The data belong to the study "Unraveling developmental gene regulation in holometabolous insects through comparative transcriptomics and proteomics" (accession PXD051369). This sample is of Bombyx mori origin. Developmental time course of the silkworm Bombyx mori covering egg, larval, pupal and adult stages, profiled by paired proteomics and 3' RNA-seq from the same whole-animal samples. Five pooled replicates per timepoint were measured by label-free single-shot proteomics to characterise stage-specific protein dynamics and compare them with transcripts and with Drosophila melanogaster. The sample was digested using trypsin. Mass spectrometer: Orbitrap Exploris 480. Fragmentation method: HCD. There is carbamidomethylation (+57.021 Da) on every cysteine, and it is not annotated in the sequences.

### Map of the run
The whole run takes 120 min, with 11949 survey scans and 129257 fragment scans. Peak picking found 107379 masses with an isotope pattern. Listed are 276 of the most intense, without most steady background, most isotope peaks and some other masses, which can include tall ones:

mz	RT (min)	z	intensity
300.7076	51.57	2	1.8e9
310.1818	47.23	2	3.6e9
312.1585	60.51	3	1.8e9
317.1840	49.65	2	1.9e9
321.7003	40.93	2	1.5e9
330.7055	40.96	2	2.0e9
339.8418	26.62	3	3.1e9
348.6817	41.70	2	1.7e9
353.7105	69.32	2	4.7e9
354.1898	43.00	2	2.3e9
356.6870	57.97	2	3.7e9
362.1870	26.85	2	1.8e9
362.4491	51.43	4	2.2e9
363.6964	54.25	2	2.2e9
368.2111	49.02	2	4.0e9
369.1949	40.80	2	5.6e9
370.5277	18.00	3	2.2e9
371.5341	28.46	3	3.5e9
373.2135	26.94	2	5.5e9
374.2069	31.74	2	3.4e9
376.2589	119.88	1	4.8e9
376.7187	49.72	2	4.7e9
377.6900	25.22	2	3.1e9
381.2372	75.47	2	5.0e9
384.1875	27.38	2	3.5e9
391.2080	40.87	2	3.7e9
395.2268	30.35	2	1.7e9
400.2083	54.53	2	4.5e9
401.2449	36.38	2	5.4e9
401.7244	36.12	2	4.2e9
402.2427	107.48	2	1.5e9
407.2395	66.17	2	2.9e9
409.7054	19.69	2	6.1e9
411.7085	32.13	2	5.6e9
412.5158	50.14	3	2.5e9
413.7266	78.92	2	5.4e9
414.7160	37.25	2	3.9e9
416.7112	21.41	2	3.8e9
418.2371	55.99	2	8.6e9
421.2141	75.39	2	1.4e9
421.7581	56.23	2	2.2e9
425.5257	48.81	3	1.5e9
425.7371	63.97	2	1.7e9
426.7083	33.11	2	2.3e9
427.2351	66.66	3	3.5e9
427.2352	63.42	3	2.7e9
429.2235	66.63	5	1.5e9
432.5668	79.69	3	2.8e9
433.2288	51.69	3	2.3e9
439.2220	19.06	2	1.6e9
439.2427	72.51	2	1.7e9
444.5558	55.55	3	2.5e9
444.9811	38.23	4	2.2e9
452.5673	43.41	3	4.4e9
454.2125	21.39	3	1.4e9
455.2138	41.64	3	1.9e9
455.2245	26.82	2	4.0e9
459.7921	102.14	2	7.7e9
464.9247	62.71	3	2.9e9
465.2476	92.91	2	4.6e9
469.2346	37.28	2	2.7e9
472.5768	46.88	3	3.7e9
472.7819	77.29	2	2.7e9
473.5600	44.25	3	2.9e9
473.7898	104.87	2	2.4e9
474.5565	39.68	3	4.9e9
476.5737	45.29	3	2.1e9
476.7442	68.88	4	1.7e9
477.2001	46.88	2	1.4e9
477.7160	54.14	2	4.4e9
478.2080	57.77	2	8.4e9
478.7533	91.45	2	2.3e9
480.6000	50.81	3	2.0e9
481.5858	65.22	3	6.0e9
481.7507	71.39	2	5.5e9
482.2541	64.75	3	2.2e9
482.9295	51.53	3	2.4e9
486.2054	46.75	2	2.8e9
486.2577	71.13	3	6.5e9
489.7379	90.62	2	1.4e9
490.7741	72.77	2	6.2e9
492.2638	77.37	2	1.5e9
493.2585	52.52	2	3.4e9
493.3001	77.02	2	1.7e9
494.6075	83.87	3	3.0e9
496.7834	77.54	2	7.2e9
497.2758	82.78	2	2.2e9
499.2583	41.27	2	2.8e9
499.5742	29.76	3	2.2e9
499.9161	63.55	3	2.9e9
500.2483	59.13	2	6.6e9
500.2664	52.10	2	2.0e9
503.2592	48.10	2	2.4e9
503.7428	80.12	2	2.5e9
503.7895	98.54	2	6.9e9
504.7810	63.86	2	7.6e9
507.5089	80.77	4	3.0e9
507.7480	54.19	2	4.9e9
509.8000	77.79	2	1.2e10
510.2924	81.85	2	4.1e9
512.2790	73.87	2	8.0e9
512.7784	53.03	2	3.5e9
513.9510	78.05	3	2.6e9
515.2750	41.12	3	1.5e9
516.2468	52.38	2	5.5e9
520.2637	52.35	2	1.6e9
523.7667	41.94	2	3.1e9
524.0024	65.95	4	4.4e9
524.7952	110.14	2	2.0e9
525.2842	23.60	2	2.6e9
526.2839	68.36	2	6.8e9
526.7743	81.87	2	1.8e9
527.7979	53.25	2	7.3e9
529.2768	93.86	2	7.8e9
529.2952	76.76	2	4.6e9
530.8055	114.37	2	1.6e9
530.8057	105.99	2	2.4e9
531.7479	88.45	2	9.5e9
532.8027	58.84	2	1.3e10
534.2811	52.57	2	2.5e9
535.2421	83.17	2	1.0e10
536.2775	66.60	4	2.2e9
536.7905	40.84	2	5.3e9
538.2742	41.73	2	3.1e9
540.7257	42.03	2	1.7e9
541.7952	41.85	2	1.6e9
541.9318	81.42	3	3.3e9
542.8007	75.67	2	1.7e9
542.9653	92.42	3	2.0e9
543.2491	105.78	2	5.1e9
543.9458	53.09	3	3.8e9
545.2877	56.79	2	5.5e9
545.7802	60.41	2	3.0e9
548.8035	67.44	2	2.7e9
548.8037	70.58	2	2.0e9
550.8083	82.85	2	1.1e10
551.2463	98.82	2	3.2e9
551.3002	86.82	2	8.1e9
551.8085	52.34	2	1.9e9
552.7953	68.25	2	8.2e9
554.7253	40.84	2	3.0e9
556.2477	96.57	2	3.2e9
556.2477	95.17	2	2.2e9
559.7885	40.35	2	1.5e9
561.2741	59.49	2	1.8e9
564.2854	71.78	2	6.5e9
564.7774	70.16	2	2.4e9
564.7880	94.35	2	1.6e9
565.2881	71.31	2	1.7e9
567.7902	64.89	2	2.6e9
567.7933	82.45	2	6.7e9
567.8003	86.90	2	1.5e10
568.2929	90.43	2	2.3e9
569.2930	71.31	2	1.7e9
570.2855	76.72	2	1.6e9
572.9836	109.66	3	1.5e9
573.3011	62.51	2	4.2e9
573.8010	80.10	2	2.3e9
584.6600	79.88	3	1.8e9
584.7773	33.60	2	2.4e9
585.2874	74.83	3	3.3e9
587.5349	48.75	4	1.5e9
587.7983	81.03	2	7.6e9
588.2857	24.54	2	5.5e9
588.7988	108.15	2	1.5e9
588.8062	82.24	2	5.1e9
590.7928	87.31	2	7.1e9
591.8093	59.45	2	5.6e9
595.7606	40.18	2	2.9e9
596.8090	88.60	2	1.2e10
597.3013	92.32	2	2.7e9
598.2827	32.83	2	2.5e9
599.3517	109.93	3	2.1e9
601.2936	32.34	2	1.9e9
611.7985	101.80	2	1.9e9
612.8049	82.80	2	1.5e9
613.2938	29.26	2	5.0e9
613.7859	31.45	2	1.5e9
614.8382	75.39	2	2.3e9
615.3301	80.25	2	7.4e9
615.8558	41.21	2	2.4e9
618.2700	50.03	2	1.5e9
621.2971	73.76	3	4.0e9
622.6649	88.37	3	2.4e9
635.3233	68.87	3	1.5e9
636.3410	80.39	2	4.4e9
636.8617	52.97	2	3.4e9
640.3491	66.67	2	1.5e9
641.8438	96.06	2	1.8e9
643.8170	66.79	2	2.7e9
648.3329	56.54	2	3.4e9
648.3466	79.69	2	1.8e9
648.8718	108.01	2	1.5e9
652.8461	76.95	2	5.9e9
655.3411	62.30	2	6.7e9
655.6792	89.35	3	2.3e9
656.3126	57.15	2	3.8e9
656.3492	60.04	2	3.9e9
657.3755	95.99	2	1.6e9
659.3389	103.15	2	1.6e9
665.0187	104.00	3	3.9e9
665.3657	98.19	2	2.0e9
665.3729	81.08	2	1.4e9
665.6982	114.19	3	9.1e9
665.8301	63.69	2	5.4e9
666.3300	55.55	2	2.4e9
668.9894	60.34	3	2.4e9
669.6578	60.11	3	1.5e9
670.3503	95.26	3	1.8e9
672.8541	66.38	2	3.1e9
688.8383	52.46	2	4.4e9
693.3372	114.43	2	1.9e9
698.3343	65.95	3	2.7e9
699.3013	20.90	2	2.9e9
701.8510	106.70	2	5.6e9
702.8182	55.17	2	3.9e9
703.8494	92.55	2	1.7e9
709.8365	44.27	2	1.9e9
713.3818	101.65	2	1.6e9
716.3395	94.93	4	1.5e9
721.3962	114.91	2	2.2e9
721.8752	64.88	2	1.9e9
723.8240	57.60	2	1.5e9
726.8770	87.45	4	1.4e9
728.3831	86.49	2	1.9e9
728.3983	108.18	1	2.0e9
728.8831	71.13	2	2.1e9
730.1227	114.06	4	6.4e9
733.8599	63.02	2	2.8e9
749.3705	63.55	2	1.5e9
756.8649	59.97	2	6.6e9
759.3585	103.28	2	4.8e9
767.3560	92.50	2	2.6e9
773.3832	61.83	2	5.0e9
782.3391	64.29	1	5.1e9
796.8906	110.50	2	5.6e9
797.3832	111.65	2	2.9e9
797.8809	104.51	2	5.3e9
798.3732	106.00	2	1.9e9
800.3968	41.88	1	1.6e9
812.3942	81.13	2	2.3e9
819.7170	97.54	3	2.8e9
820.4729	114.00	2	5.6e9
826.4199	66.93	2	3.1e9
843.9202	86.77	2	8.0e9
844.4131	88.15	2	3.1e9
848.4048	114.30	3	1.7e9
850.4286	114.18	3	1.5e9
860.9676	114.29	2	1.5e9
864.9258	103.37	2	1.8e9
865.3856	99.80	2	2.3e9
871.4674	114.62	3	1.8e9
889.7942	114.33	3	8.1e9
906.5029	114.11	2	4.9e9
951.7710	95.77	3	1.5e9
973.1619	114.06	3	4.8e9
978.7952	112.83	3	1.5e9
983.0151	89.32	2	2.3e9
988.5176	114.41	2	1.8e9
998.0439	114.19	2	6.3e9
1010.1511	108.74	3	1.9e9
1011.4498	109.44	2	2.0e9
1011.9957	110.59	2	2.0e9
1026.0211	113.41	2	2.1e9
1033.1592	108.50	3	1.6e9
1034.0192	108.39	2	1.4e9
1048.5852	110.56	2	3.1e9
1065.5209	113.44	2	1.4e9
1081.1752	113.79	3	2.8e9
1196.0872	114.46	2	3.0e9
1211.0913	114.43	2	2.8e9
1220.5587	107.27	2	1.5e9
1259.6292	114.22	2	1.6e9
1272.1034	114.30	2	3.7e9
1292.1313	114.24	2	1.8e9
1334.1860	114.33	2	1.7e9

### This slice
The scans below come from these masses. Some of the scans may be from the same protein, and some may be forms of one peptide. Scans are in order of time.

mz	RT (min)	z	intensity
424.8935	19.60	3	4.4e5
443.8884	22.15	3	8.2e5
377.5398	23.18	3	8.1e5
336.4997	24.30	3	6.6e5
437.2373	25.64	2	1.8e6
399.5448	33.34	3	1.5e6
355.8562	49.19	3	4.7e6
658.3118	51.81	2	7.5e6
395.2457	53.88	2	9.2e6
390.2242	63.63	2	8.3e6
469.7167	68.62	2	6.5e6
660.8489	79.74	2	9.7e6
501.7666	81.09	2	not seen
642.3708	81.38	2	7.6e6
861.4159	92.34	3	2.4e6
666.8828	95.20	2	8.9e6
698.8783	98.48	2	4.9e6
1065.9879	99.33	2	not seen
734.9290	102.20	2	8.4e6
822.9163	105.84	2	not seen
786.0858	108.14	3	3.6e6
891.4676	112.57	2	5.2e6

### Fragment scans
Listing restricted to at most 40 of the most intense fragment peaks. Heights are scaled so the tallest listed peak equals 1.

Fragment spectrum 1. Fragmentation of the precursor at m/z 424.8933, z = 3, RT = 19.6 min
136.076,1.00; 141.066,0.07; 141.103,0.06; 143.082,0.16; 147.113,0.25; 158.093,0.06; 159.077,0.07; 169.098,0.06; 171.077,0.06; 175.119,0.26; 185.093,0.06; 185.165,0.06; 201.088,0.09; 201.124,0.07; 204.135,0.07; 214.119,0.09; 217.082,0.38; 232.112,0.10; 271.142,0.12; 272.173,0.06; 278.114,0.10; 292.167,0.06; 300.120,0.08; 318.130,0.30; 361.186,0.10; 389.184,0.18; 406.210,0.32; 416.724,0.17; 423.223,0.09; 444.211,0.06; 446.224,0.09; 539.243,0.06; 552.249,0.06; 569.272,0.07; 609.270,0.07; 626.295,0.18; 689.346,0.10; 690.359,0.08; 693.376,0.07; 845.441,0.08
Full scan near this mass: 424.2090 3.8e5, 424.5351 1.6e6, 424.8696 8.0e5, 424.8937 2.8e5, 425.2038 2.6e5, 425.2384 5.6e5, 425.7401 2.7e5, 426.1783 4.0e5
What it could be: {"AAAAAAPEDTGAKK picked at isotope +1": "uncertain"}
Matched peaks:
  143.082 b2
  147.113 y1
  214.119 b3
  423.223 y8^2
  845.441 y8

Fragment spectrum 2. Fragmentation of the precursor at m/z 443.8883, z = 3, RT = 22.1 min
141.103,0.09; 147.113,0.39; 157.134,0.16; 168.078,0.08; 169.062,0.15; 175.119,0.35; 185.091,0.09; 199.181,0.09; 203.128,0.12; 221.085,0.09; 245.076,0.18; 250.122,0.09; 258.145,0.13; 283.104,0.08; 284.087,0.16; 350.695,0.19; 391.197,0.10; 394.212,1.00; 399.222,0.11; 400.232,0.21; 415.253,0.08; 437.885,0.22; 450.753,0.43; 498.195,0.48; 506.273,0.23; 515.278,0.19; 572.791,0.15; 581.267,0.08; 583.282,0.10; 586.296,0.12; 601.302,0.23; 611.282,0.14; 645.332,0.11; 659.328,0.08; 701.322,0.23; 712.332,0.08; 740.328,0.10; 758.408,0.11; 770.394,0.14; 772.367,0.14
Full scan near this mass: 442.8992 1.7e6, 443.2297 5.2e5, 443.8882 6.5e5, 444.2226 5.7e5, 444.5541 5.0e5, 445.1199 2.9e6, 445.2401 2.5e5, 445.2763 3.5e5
What it could be: {"QGDEISGSRPQR": "secure"}
Matched peaks:
  168.078 b2-H2O
  169.062 b2-NH3
  175.119 y1
  245.076 internal DE
  258.145 internal ISG
  283.104 b3-H2O
  284.087 b3-NH3
  350.695 y6^2
  394.212 y7^2
  400.232 y3
  437.885 p-H2O^3
  450.753 y8^2
  506.273 y9-H2O^2
  515.278 y9^2
  572.791 y10^2
  601.302 y11^2
  770.394 y7-NH3

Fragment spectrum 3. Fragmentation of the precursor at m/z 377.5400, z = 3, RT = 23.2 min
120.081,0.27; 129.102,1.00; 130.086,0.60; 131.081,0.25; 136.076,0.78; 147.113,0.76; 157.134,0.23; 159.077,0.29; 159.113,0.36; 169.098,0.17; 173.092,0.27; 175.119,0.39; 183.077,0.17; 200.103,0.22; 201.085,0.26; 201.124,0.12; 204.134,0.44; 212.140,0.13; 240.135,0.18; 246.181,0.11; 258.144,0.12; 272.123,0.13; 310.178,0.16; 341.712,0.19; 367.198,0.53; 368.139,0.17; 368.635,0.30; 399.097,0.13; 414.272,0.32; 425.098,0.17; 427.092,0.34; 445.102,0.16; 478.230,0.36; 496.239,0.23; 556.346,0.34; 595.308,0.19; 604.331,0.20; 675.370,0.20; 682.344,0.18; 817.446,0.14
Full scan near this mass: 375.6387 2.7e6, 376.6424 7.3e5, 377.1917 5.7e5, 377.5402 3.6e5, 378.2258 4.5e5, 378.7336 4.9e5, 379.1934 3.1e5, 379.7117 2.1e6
What it could be: {"LAEAAAAEKEK": "probable"}
Matched peaks:
  129.102 y1-H2O
  130.086 y1-NH3
  147.113 y1
  157.134 a2
  258.144 y2-H2O
  272.123 internal AEA
  367.198 b4-H2O
  604.331 y5
  675.370 y6
  817.446 y8

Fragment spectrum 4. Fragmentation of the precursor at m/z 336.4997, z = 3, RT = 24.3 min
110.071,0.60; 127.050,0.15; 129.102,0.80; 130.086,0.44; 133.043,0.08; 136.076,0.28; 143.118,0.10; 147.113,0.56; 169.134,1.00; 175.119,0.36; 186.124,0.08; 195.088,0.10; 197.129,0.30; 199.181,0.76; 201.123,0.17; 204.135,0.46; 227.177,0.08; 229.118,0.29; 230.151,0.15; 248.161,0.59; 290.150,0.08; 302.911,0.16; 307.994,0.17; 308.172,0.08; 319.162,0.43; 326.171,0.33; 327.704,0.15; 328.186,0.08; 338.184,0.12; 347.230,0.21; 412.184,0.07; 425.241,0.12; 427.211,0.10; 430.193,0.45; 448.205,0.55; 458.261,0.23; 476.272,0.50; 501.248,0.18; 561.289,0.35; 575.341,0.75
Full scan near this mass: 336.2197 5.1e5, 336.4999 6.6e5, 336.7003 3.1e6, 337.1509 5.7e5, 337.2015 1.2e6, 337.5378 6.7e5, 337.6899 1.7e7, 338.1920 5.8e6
What it could be: {"HGICLHDR": "favoured"}
Matched peaks:
  110.071 imm H
  133.043 imm C(cam)
  175.119 y1
  195.088 b2
  290.150 y2
  308.172 b3
  427.211 y3

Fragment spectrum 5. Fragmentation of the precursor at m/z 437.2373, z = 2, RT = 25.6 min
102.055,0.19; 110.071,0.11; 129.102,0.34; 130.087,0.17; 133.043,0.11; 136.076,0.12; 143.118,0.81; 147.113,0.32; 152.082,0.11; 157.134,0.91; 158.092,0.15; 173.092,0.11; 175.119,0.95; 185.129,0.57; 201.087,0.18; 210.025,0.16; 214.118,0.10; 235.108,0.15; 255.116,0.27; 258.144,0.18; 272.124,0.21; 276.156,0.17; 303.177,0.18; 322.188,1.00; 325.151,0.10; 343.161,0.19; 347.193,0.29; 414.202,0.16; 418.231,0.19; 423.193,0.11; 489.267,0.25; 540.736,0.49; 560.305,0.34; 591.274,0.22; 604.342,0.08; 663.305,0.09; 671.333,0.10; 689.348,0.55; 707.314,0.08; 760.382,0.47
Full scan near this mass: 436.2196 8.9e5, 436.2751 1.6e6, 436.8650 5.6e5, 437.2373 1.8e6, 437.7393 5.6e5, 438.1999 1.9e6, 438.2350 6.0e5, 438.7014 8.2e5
Relative to scan 3, the neutral mass is about 257.14 Da lighter. Recurring here: that scan's y1. Moved by the same mass: that scan's y5 to 347.193 (y3 here), y6 to 418.231 (y4 here), y8 to 560.305 (y6 here).
What it could be: {"LAEAAAAEK": "secure"}
Matched peaks:
  102.055 imm E
  129.102 y1-H2O
  130.087 y1-NH3
  147.113 y1
  157.134 a2
  185.129 b2
  214.118 internal AAA
  258.144 y2-H2O
  272.124 internal AEA
  276.156 y2
  343.161 internal AEAA
  347.193 y3
  418.231 y4
  489.267 y5
  560.305 y6
  671.333 y7-H2O
  689.348 y7
  760.382 y8

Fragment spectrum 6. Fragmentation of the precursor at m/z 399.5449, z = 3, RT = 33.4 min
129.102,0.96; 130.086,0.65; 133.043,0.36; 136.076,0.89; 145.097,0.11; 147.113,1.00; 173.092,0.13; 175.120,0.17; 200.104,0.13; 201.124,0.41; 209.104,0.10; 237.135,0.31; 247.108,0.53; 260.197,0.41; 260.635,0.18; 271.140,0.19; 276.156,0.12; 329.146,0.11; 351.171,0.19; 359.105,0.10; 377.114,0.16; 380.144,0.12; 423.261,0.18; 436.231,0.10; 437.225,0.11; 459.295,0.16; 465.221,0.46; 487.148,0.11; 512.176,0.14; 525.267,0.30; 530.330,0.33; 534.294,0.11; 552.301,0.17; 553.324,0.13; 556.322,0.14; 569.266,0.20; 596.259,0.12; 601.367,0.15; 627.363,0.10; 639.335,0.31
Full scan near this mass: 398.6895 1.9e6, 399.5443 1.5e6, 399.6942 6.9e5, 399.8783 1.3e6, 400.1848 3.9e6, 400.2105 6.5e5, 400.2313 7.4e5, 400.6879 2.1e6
What it could be: {"VHNNMAAAQLK": "secure"}
Matched peaks:
  129.102 y1-H2O
  130.086 y1-NH3
  147.113 y1
  237.135 b2
  260.197 y2
  271.140 internal AAQ
  437.225 a4
  459.295 y4
  465.221 b4
  530.330 y5
  596.259 b5
  601.367 y6

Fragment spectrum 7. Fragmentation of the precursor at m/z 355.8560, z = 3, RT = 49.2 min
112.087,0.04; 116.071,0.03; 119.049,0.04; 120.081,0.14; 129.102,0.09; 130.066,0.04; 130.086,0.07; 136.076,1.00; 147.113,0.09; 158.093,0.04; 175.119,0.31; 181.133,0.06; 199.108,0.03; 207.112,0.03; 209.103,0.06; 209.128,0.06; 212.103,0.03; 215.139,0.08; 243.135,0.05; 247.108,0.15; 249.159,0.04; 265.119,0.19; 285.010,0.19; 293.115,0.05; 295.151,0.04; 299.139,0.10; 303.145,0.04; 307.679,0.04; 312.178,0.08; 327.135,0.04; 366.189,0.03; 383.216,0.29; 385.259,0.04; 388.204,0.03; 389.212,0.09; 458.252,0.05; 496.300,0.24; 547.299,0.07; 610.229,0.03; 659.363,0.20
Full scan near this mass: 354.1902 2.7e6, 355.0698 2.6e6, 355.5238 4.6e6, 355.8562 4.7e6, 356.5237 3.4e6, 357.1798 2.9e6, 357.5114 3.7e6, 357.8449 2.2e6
What it could be: {"IEYYIAHR picked at isotope +1": "secure"}
Matched peaks:
  112.087 imm R-NH3
  136.076 imm Y
  158.093 y1-NH3
  175.119 y1
  209.103 internal AH
  215.139 a2
  243.135 b2
  265.119 internal EY-CO
  293.115 internal EY
  295.151 y2-NH3
  299.139 internal YY-CO
  312.178 y2
  327.135 internal YY
  366.189 y3-NH3
  383.216 y3
  496.300 y4
  659.363 y5

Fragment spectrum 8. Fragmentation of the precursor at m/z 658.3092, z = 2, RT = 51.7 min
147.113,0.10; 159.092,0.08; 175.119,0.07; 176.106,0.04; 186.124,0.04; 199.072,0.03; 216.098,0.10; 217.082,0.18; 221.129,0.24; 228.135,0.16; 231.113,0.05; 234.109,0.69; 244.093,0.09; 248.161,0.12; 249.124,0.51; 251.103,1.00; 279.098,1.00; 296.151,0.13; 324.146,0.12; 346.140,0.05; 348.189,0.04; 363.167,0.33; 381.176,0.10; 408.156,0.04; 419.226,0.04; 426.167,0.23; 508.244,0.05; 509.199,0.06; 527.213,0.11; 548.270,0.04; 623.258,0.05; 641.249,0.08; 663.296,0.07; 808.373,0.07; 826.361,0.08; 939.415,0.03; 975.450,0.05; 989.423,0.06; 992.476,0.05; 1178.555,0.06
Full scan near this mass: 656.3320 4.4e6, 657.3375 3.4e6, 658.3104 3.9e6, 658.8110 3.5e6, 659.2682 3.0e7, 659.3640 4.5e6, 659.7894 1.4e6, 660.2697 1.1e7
What it could be: {"HWQQLDMETK": "probable"}
Matched peaks:
  147.113 y1
  159.092 imm W
  248.161 y2
  296.151 a2
  324.146 b2
  508.244 y4
  808.373 b6
  939.415 b7
  975.450 y8-NH3
  992.476 y8
  1178.555 y9

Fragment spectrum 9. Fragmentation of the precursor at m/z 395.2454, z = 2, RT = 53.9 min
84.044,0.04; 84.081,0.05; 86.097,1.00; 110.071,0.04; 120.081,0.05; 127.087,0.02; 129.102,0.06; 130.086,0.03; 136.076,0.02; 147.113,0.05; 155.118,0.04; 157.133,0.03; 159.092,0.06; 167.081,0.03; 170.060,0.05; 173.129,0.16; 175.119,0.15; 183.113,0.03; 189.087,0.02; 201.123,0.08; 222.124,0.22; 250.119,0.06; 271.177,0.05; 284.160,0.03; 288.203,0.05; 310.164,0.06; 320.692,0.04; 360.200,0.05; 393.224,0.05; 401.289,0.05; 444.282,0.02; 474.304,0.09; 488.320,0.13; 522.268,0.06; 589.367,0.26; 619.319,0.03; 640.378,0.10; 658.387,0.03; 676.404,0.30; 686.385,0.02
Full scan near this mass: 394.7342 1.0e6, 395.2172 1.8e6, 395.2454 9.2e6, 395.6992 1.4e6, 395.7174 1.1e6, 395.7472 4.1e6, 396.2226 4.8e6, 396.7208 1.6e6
What it could be: {"LSTSIIR": "uncertain", "ISTSLIR": "uncertain"}
Mass alone cannot separate the I and L versions.
Matched peaks, assuming the first:
  86.097 imm L/I
  173.129 a2
  175.119 y1
  183.113 b2-H2O
  189.087 internal ST
  201.123 b2
  271.177 y2-NH3
  284.160 b3-H2O
  288.203 y2
  401.289 y3
  488.320 y4
  589.367 y5
  658.387 y6-H2O
  676.404 y6

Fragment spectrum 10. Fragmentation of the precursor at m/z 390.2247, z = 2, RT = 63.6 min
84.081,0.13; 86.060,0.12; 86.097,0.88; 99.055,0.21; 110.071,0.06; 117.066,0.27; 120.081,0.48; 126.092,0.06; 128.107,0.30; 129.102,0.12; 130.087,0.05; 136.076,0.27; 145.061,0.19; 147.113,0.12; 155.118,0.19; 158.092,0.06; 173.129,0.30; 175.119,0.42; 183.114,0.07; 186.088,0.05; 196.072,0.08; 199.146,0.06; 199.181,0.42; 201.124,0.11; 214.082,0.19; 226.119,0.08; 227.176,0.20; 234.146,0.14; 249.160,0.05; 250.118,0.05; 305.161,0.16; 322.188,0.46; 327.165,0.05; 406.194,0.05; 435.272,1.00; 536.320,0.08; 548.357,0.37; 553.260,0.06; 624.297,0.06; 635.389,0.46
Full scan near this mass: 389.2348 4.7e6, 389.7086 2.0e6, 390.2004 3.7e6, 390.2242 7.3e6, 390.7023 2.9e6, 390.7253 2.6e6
What it could be: {"GSSLIFR": "secure"}
Matched peaks:
  86.097 imm L/I
  117.066 a2
  120.081 imm F
  145.061 b2
  158.092 y1-NH3
  173.129 internal SL-CO
  175.119 y1
  183.114 internal SL-H2O
  199.181 internal LI-CO
  201.124 internal SL
  214.082 b3-H2O
  227.176 internal LI
  305.161 y2-NH3
  322.188 y2
  327.165 b4-H2O
  435.272 y3
  548.357 y4
  635.389 y5

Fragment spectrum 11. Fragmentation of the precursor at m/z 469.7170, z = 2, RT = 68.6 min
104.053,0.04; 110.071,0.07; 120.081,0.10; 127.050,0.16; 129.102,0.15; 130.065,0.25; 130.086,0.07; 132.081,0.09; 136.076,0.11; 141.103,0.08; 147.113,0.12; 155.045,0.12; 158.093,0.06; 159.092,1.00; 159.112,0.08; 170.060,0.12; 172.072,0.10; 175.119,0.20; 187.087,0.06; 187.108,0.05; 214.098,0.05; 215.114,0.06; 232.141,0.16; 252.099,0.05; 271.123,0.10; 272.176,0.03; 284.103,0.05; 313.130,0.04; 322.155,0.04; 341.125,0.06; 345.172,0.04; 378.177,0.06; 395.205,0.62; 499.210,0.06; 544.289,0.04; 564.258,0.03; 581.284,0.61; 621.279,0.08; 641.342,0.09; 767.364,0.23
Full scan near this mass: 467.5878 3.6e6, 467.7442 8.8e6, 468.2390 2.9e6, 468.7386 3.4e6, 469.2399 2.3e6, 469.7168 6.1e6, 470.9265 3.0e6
What it could be: {"GNWWYGR": "probable"}
Matched peaks:
  136.076 imm Y
  155.045 b2-NH3
  158.093 y1-NH3
  159.092 imm W
  172.072 b2
  175.119 y1
  215.114 y2-NH3
  232.141 y2
  341.125 b3-NH3
  378.177 y3-NH3
  395.205 y3
  564.258 y4-NH3
  581.284 y4
  767.364 y5

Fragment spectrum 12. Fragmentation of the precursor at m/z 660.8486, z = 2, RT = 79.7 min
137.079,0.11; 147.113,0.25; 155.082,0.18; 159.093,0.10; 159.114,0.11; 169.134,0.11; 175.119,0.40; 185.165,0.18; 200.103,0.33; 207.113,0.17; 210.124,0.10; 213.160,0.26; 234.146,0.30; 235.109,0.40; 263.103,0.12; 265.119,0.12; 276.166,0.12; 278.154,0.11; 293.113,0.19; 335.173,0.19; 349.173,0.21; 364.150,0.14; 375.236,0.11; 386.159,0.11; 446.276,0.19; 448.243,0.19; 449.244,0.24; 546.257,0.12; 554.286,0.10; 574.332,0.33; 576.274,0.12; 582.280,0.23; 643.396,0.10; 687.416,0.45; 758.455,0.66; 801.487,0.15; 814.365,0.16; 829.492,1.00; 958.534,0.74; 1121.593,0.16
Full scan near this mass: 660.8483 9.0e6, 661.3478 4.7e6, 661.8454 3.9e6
What it could be: {"AGAYEAALQAVTR": "secure"}
Matched peaks:
  175.119 y1
  200.103 b3
  207.113 internal AY-CO
  235.109 internal AY
  265.119 internal YE-CO
  276.166 y2
  293.113 internal YE
  364.150 internal AYE
  375.236 y3
  446.276 y4
  574.332 y5
  687.416 y6
  758.455 y7
  829.492 y8
  958.534 y9
  1121.593 y10

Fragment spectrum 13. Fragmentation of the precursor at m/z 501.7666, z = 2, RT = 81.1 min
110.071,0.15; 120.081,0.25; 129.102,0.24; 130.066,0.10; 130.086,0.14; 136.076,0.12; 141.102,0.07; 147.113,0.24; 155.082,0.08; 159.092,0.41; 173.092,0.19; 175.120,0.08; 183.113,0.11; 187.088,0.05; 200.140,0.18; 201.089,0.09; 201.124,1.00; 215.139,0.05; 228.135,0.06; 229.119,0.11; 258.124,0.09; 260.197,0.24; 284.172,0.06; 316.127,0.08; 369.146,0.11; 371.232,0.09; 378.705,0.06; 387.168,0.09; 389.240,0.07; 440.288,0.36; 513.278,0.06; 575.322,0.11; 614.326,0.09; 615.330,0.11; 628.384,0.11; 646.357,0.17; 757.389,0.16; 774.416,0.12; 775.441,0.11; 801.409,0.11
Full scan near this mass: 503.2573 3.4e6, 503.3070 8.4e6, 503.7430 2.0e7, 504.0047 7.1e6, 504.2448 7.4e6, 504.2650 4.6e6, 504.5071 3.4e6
What it could be: {"DLQAWELK": "secure"}
Matched peaks:
  129.102 y1-H2O
  130.086 y1-NH3
  147.113 y1
  159.092 imm W
  201.124 a2
  229.119 b2
  258.124 internal AW
  260.197 y2
  371.232 y3-H2O
  378.705 y6-H2O^2
  387.168 internal AWE
  389.240 y3
  575.322 y4
  646.357 y5
  757.389 y6-NH3
  774.416 y6

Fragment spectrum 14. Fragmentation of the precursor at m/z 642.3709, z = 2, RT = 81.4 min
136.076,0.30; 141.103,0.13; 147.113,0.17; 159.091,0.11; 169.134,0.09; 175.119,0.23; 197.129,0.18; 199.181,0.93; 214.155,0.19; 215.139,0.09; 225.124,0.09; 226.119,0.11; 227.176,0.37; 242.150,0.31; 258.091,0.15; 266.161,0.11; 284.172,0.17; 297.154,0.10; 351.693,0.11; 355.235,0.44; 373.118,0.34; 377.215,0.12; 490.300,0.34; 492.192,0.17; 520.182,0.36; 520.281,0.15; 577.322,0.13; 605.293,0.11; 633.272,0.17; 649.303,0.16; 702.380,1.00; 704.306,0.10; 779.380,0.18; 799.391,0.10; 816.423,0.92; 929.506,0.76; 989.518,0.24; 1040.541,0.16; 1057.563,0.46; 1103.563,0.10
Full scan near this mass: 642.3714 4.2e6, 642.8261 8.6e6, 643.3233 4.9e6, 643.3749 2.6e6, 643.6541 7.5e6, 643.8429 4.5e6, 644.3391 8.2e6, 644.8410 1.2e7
What it could be: {"LLQINPDITTR": "secure"}
Matched peaks:
  175.119 y1
  197.129 internal IT-H2O
  199.181 a2
  214.155 internal LQ-CO
  215.139 internal IT
  227.176 b2
  242.150 internal LQ
  351.693 y6^2
  355.235 b3
  377.215 y3
  490.300 y4
  520.281 y9-H2O^2
  702.380 y6
  799.391 y7-NH3
  816.423 y7
  929.506 y8
  1040.541 y9-NH3
  1057.563 y9

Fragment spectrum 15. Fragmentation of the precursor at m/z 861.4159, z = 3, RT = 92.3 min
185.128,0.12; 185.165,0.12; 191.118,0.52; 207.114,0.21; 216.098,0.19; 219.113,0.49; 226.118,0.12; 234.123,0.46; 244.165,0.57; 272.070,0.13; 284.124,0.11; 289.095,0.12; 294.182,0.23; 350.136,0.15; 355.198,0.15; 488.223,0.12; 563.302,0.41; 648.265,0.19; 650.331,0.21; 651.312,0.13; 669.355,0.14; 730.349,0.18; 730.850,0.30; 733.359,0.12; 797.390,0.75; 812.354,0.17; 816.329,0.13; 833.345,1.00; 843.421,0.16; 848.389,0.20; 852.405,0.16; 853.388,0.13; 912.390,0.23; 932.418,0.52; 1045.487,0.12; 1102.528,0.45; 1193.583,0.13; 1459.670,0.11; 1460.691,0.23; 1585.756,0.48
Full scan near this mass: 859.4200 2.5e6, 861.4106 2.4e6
What it could be: {"FAYGEMGLKPGESLGLVGQCDEPK": "probable"}
Matched peaks:
  191.118 a2
  219.113 b2
  244.165 y2
  284.124 internal PGE
  289.095 internal QC
  350.136 internal YGE
  355.198 y3-H2O
  648.265 y5
  816.329 y7-NH3
  833.345 y7
  932.418 y8
  1045.487 y9
  1102.528 y10
  1585.756 y15

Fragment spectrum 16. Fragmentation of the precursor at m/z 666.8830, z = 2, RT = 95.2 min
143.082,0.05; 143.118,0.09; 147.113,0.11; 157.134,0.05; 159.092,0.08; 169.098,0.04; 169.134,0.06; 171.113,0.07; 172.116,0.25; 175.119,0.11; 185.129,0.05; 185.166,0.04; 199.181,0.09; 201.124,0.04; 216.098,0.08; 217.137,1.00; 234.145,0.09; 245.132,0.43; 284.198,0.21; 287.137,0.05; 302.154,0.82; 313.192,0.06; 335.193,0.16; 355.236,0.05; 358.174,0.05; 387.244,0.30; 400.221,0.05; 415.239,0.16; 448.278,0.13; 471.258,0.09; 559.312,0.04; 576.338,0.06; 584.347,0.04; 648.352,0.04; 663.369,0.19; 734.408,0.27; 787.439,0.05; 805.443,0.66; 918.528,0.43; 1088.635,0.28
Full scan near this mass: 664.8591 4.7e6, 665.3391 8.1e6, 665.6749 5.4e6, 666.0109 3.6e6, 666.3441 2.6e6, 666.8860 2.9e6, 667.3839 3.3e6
What it could be: {"MLGLIAASQLTSK": "secure"}
Matched peaks:
  143.082 internal AA
  143.118 internal LG-CO
  147.113 y1
  157.134 internal IA-CO
  171.113 internal LG
  185.129 internal IA
  216.098 internal SQ
  217.137 a2
  234.145 y2
  245.132 b2
  284.198 internal LGL
  287.137 internal ASQ
  302.154 b3
  335.193 y3
  355.236 internal GLIA
  358.174 internal AASQ
  387.244 a4
  400.221 internal ASQL
  415.239 b4
  448.278 y4
  559.312 y5-NH3
  576.338 y5
  663.369 y6
  734.408 y7
  787.439 y8-H2O
  805.443 y8
  918.528 y9
  1088.635 y11

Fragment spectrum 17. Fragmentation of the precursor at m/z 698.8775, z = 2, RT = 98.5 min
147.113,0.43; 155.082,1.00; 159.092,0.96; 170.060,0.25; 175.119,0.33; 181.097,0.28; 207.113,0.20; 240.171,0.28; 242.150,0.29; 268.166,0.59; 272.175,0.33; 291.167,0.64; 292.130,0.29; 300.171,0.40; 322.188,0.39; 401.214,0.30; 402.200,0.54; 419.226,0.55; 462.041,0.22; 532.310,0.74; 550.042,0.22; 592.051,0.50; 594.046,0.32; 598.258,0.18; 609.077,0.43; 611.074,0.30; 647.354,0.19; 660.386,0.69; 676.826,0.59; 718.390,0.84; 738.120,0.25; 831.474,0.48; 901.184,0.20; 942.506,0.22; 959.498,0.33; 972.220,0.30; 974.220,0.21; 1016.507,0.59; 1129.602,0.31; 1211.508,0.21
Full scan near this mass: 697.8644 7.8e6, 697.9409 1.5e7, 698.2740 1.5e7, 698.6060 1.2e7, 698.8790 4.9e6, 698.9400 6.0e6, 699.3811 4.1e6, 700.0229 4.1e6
What it could be: {"GPIIGPDTWLEAK": "probable"}
Matched peaks:
  147.113 y1
  155.082 b2
  159.092 imm W
  240.171 a3
  268.166 b3
  1016.507 y9

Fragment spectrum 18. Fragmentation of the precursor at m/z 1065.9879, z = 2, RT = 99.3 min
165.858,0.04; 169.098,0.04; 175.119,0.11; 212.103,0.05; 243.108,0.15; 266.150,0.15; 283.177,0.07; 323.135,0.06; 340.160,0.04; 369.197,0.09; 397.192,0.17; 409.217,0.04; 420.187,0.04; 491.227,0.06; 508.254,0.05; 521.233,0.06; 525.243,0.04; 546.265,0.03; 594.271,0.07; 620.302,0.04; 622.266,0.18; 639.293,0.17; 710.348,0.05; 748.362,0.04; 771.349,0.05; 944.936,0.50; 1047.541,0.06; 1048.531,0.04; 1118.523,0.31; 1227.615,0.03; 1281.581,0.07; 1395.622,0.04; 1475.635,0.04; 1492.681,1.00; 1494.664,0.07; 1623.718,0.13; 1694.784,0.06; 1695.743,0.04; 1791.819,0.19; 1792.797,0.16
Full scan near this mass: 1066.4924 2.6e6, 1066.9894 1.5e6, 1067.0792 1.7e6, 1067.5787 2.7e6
What it could be: {"AGNPPAMPNYPSWQVCWR": "secure"}
Matched peaks:
  169.098 internal PA
  175.119 y1
  212.103 internal NP
  243.108 b3
  266.150 internal PPA
  323.135 b4-NH3
  340.160 b4
  397.192 internal PPAM
  420.187 b5-NH3
  491.227 b6-NH3
  508.254 b6
  521.233 y3
  620.302 y4
  622.266 b7-NH3
  639.293 b7
  748.362 y5
  944.936 y15^2
  1118.523 y8
  1281.581 y9
  1395.622 y10
  1475.635 y11-NH3
  1492.681 y11
  1494.664 b14-NH3
  1623.718 y12
  1694.784 y13
  1791.819 y14

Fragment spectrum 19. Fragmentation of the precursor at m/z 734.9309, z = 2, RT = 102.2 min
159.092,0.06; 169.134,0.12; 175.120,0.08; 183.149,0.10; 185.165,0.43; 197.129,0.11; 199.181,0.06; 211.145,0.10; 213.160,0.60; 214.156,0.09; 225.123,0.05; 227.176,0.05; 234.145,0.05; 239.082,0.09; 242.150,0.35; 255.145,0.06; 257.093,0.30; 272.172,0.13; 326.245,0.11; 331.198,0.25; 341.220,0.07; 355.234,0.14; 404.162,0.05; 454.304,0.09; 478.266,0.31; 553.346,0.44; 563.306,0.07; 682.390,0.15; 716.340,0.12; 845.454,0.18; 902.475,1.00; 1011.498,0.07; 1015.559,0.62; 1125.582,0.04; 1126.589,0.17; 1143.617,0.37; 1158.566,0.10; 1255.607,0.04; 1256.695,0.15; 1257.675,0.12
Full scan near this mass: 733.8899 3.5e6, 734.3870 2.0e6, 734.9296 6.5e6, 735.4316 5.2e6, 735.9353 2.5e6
What it could be: {"VLIQLGYEPLAPR": "secure"}
Matched peaks:
  175.120 y1
  183.149 internal PL-CO
  185.165 a2
  199.181 internal LI-CO
  211.145 internal PL
  213.160 b2
  214.156 internal IQ-CO
  227.176 internal LI
  242.150 internal IQ
  255.145 y2-NH3
  272.172 y2
  326.245 b3
  355.234 internal LIQ
  454.304 b4
  553.346 y5
  563.306 y10-H2O^2
  682.390 y6
  845.454 y7
  902.475 y8
  1015.559 y9
  1126.589 y10-NH3
  1143.617 y10
  1256.695 y11

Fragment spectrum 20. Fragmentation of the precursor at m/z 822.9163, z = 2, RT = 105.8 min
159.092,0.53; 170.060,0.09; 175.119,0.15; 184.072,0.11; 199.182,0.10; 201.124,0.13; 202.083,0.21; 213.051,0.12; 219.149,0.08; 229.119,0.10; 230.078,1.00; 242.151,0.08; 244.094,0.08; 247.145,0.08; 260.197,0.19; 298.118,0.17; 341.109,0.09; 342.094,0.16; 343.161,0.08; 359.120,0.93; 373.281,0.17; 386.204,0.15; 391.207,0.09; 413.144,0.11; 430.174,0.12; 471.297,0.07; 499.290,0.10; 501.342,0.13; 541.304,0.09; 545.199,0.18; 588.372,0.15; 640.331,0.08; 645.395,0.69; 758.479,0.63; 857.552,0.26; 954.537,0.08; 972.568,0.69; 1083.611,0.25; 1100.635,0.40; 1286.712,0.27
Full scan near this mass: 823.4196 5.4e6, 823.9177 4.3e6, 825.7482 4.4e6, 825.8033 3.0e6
What it could be: {"NDEWQDVLGSGALLK": "secure"}
Matched peaks:
  159.092 imm W
  202.083 a2
  213.051 b2-NH3
  230.078 b2
  242.151 internal GAL
  244.094 internal QD
  260.197 y2
  341.109 b3-H2O
  342.094 b3-NH3
  343.161 internal QDV
  359.120 b3
  373.281 y3
  430.174 internal WQD
  501.342 y5
  545.199 b4
  588.372 y6
  645.395 y7
  758.479 y8
  857.552 y9
  972.568 y10
  1083.611 y11-NH3
  1100.635 y11
  1286.712 y12

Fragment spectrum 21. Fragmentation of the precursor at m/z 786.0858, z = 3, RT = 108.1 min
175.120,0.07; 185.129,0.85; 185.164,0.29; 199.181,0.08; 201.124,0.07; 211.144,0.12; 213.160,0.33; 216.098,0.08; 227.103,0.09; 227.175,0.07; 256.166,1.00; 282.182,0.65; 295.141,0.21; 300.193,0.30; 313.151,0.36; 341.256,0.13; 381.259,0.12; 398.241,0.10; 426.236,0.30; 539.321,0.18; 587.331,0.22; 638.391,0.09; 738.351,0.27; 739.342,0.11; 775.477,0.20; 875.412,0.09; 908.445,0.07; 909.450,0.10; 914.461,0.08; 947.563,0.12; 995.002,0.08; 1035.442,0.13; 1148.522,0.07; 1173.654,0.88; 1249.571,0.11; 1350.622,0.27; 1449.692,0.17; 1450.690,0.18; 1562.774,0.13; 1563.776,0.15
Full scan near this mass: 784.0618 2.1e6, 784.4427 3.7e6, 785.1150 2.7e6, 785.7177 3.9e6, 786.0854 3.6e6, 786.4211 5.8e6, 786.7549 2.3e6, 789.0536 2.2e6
What it could be: {"IAALPSQILVTTICHPMEYAK": "secure"}
Matched peaks:
  185.129 b2
  201.124 y2-NH3
  256.166 b3
  282.182 internal ALP
  295.141 internal PSQ-H2O
  313.151 internal PSQ
  426.236 internal LPSQ
  539.321 internal PSQIL
  638.391 internal PSQILV
  738.351 y6
  875.412 y7
  1035.442 y8
  1148.522 y9
  1249.571 y10
  1350.622 y11
  1449.692 y12
  1450.690 y12 M+1
  1562.774 y13
  1563.776 y13 M+1
Probably co-isolated: VLSVPEATPFTAVLK, 2+, precursor 786.46. Ions: b2 213.160, b3 300.193, y7 775.477, y9 947.563, y11 1173.654

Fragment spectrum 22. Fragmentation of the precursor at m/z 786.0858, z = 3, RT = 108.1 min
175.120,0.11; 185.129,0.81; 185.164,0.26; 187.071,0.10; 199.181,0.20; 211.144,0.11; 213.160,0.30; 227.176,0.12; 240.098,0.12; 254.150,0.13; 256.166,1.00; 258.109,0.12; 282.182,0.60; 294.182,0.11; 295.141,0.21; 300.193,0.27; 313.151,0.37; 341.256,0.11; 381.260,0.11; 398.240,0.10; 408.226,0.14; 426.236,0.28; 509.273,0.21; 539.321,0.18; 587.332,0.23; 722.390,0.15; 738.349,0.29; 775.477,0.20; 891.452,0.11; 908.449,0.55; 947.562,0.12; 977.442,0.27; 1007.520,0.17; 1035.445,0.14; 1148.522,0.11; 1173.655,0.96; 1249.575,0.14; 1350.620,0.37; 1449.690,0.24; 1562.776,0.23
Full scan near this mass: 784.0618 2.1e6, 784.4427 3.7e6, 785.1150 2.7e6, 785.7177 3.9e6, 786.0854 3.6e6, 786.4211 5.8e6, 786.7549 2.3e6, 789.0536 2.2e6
Same precursor as scan 21 and at about the same time. Shared peaks include that scan's b3, y6, y8, y9, y10, y11, y12 and y13.
What it could be: {"IAALPSQILVTTICHPMEYAK": "probable"}
Matched peaks:
  185.129 b2
  256.166 b3
  282.182 internal ALP
  295.141 internal PSQ-H2O
  313.151 internal PSQ
  426.236 internal LPSQ
  539.321 internal PSQIL
  738.349 y6
  1035.445 y8
  1148.522 y9
  1249.575 y10
  1350.620 y11
  1449.690 y12
  1562.776 y13
Probably co-isolated: VLSVPEATPFTAVLK, 2+, precursor 786.46. Ions: b2 213.160, b3 300.193, y7 775.477, y9 947.562, y11 1173.655

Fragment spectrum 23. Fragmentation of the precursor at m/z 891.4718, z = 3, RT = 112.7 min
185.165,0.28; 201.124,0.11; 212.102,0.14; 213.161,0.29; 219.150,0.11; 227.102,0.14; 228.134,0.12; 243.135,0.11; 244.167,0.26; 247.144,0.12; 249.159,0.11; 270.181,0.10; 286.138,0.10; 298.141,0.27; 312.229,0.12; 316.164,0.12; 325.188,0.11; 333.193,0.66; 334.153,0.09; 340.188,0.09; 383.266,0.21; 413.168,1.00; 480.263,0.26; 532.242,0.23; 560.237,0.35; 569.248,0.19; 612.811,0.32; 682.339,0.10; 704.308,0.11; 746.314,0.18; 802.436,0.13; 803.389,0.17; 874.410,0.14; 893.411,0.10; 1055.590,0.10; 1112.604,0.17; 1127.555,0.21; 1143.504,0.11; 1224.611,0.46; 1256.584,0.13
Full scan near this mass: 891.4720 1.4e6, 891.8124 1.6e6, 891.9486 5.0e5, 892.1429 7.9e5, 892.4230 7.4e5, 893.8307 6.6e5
What it could be: {"VIVAVGIDLPEINDPPNIVTDDEPK": "probable"}
Matched peaks:
  185.165 a2
  213.161 b2
  228.134 internal AVG
  244.167 y2
  270.181 internal VAV
  286.138 internal GID
  312.229 b3
  325.188 internal PNI
  340.188 internal LPE
  383.266 b4
  612.811 y11^2
  704.308 y6
  803.389 y7
  1127.555 y10
  1224.611 y11

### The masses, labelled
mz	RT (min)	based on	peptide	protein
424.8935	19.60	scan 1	AAAAAAPEDTGAKK picked at isotope +1 (only a guess)	peptidylprolyl isomerase (A0A8R2AJI8), if the peptide is right
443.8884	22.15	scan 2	QGDEISGSRPQR	peptidylprolyl isomerase (A0A8R2AJI8)
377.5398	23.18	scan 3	LAEAAAAEKEK	peptidylprolyl isomerase (A0A8R2AJI8)
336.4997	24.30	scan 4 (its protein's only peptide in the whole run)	HGICLHDR (uncertain)	NTR domain-containing protein (A0A8R2C929), if the peptide is right (rests on one peptide)
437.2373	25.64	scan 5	LAEAAAAEK	peptidylprolyl isomerase (A0A8R2AJI8)
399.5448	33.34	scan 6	VHNNMAAAQLK	peptidylprolyl isomerase (A0A8R2AJI8)
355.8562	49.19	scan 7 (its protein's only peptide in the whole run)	IEYYIAHR picked at isotope +1	Beta-lactamase-like protein 2 homolog (A0A8R2DLQ9) (rests on one peptide)
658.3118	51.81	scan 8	HWQQLDMETK	HMG box domain-containing protein (A0A8R2AKY3)
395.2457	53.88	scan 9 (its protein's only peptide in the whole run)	LSTSIIR (I or L uncertain)	Beta-lactamase-like protein 2 homolog (A0A8R2DLQ9) (rests on one peptide)
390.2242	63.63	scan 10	GSSLIFR	mtch
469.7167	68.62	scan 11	GNWWYGR	peptidylprolyl isomerase (A0A8R2AJI8)
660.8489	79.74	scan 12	AGAYEAALQAVTR	peptidylprolyl isomerase (A0A8R2AJI8)
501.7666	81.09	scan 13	DLQAWELK	HMG box domain-containing protein (A0A8R2AKY3)
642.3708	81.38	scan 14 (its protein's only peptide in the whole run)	LLQINPDITTR	Thioredoxin domain-containing protein (A0A8R1WLF6) (rests on one peptide)
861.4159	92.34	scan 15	FAYGEMGLKPGESLGLVGQCDEPK	peptidylprolyl isomerase (A0A8R2AJI8)
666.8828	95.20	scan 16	MLGLIAASQLTSK	mtch
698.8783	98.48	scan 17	GPIIGPDTWLEAK	peptidylprolyl isomerase (A0A8R2AJI8)
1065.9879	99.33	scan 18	AGNPPAMPNYPSWQVCWR	mtch
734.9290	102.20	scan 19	VLIQLGYEPLAPR	mtch
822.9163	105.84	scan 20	NDEWQDVLGSGALLK	peptidylprolyl isomerase (A0A8R2AJI8)
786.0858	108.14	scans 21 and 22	IAALPSQILVTTICHPMEYAK	mtch
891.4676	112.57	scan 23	VIVAVGIDLPEINDPPNIVTDDEPK	mtch

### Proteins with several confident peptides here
- Scans 2, 3, 5, 6, 11, 12, 15, 17 and 20: 9 peptides of peptidylprolyl isomerase (101736506, A0A8R2AJI8). These scans cover residues 33-43, 49-63, 68-79, 138-161, 164-176, 207-213 and 263-286 of its 407 residues. Scan 1 may belong here too.
- Scans 7 and 9: 2 peptides of Beta-lactamase-like protein 2 homolog (A0A8R2DLQ9). These scans cover residues 11-17 and 209-216 of its 294 residues.
- Scans 8 and 13: 2 peptides of HMG box domain-containing protein (A0A8R2AKY3). These scans cover residues 88-97 and 215-222 of its 249 residues.
- Scans 10, 16, 18, 19, 21, 22 and 23: 6 peptides of Mitochondrial carrier homolog (mtch, Q9U8L9). These scans cover residues 9-42, 82-119, 251-268 and 279-285 of its 295 residues.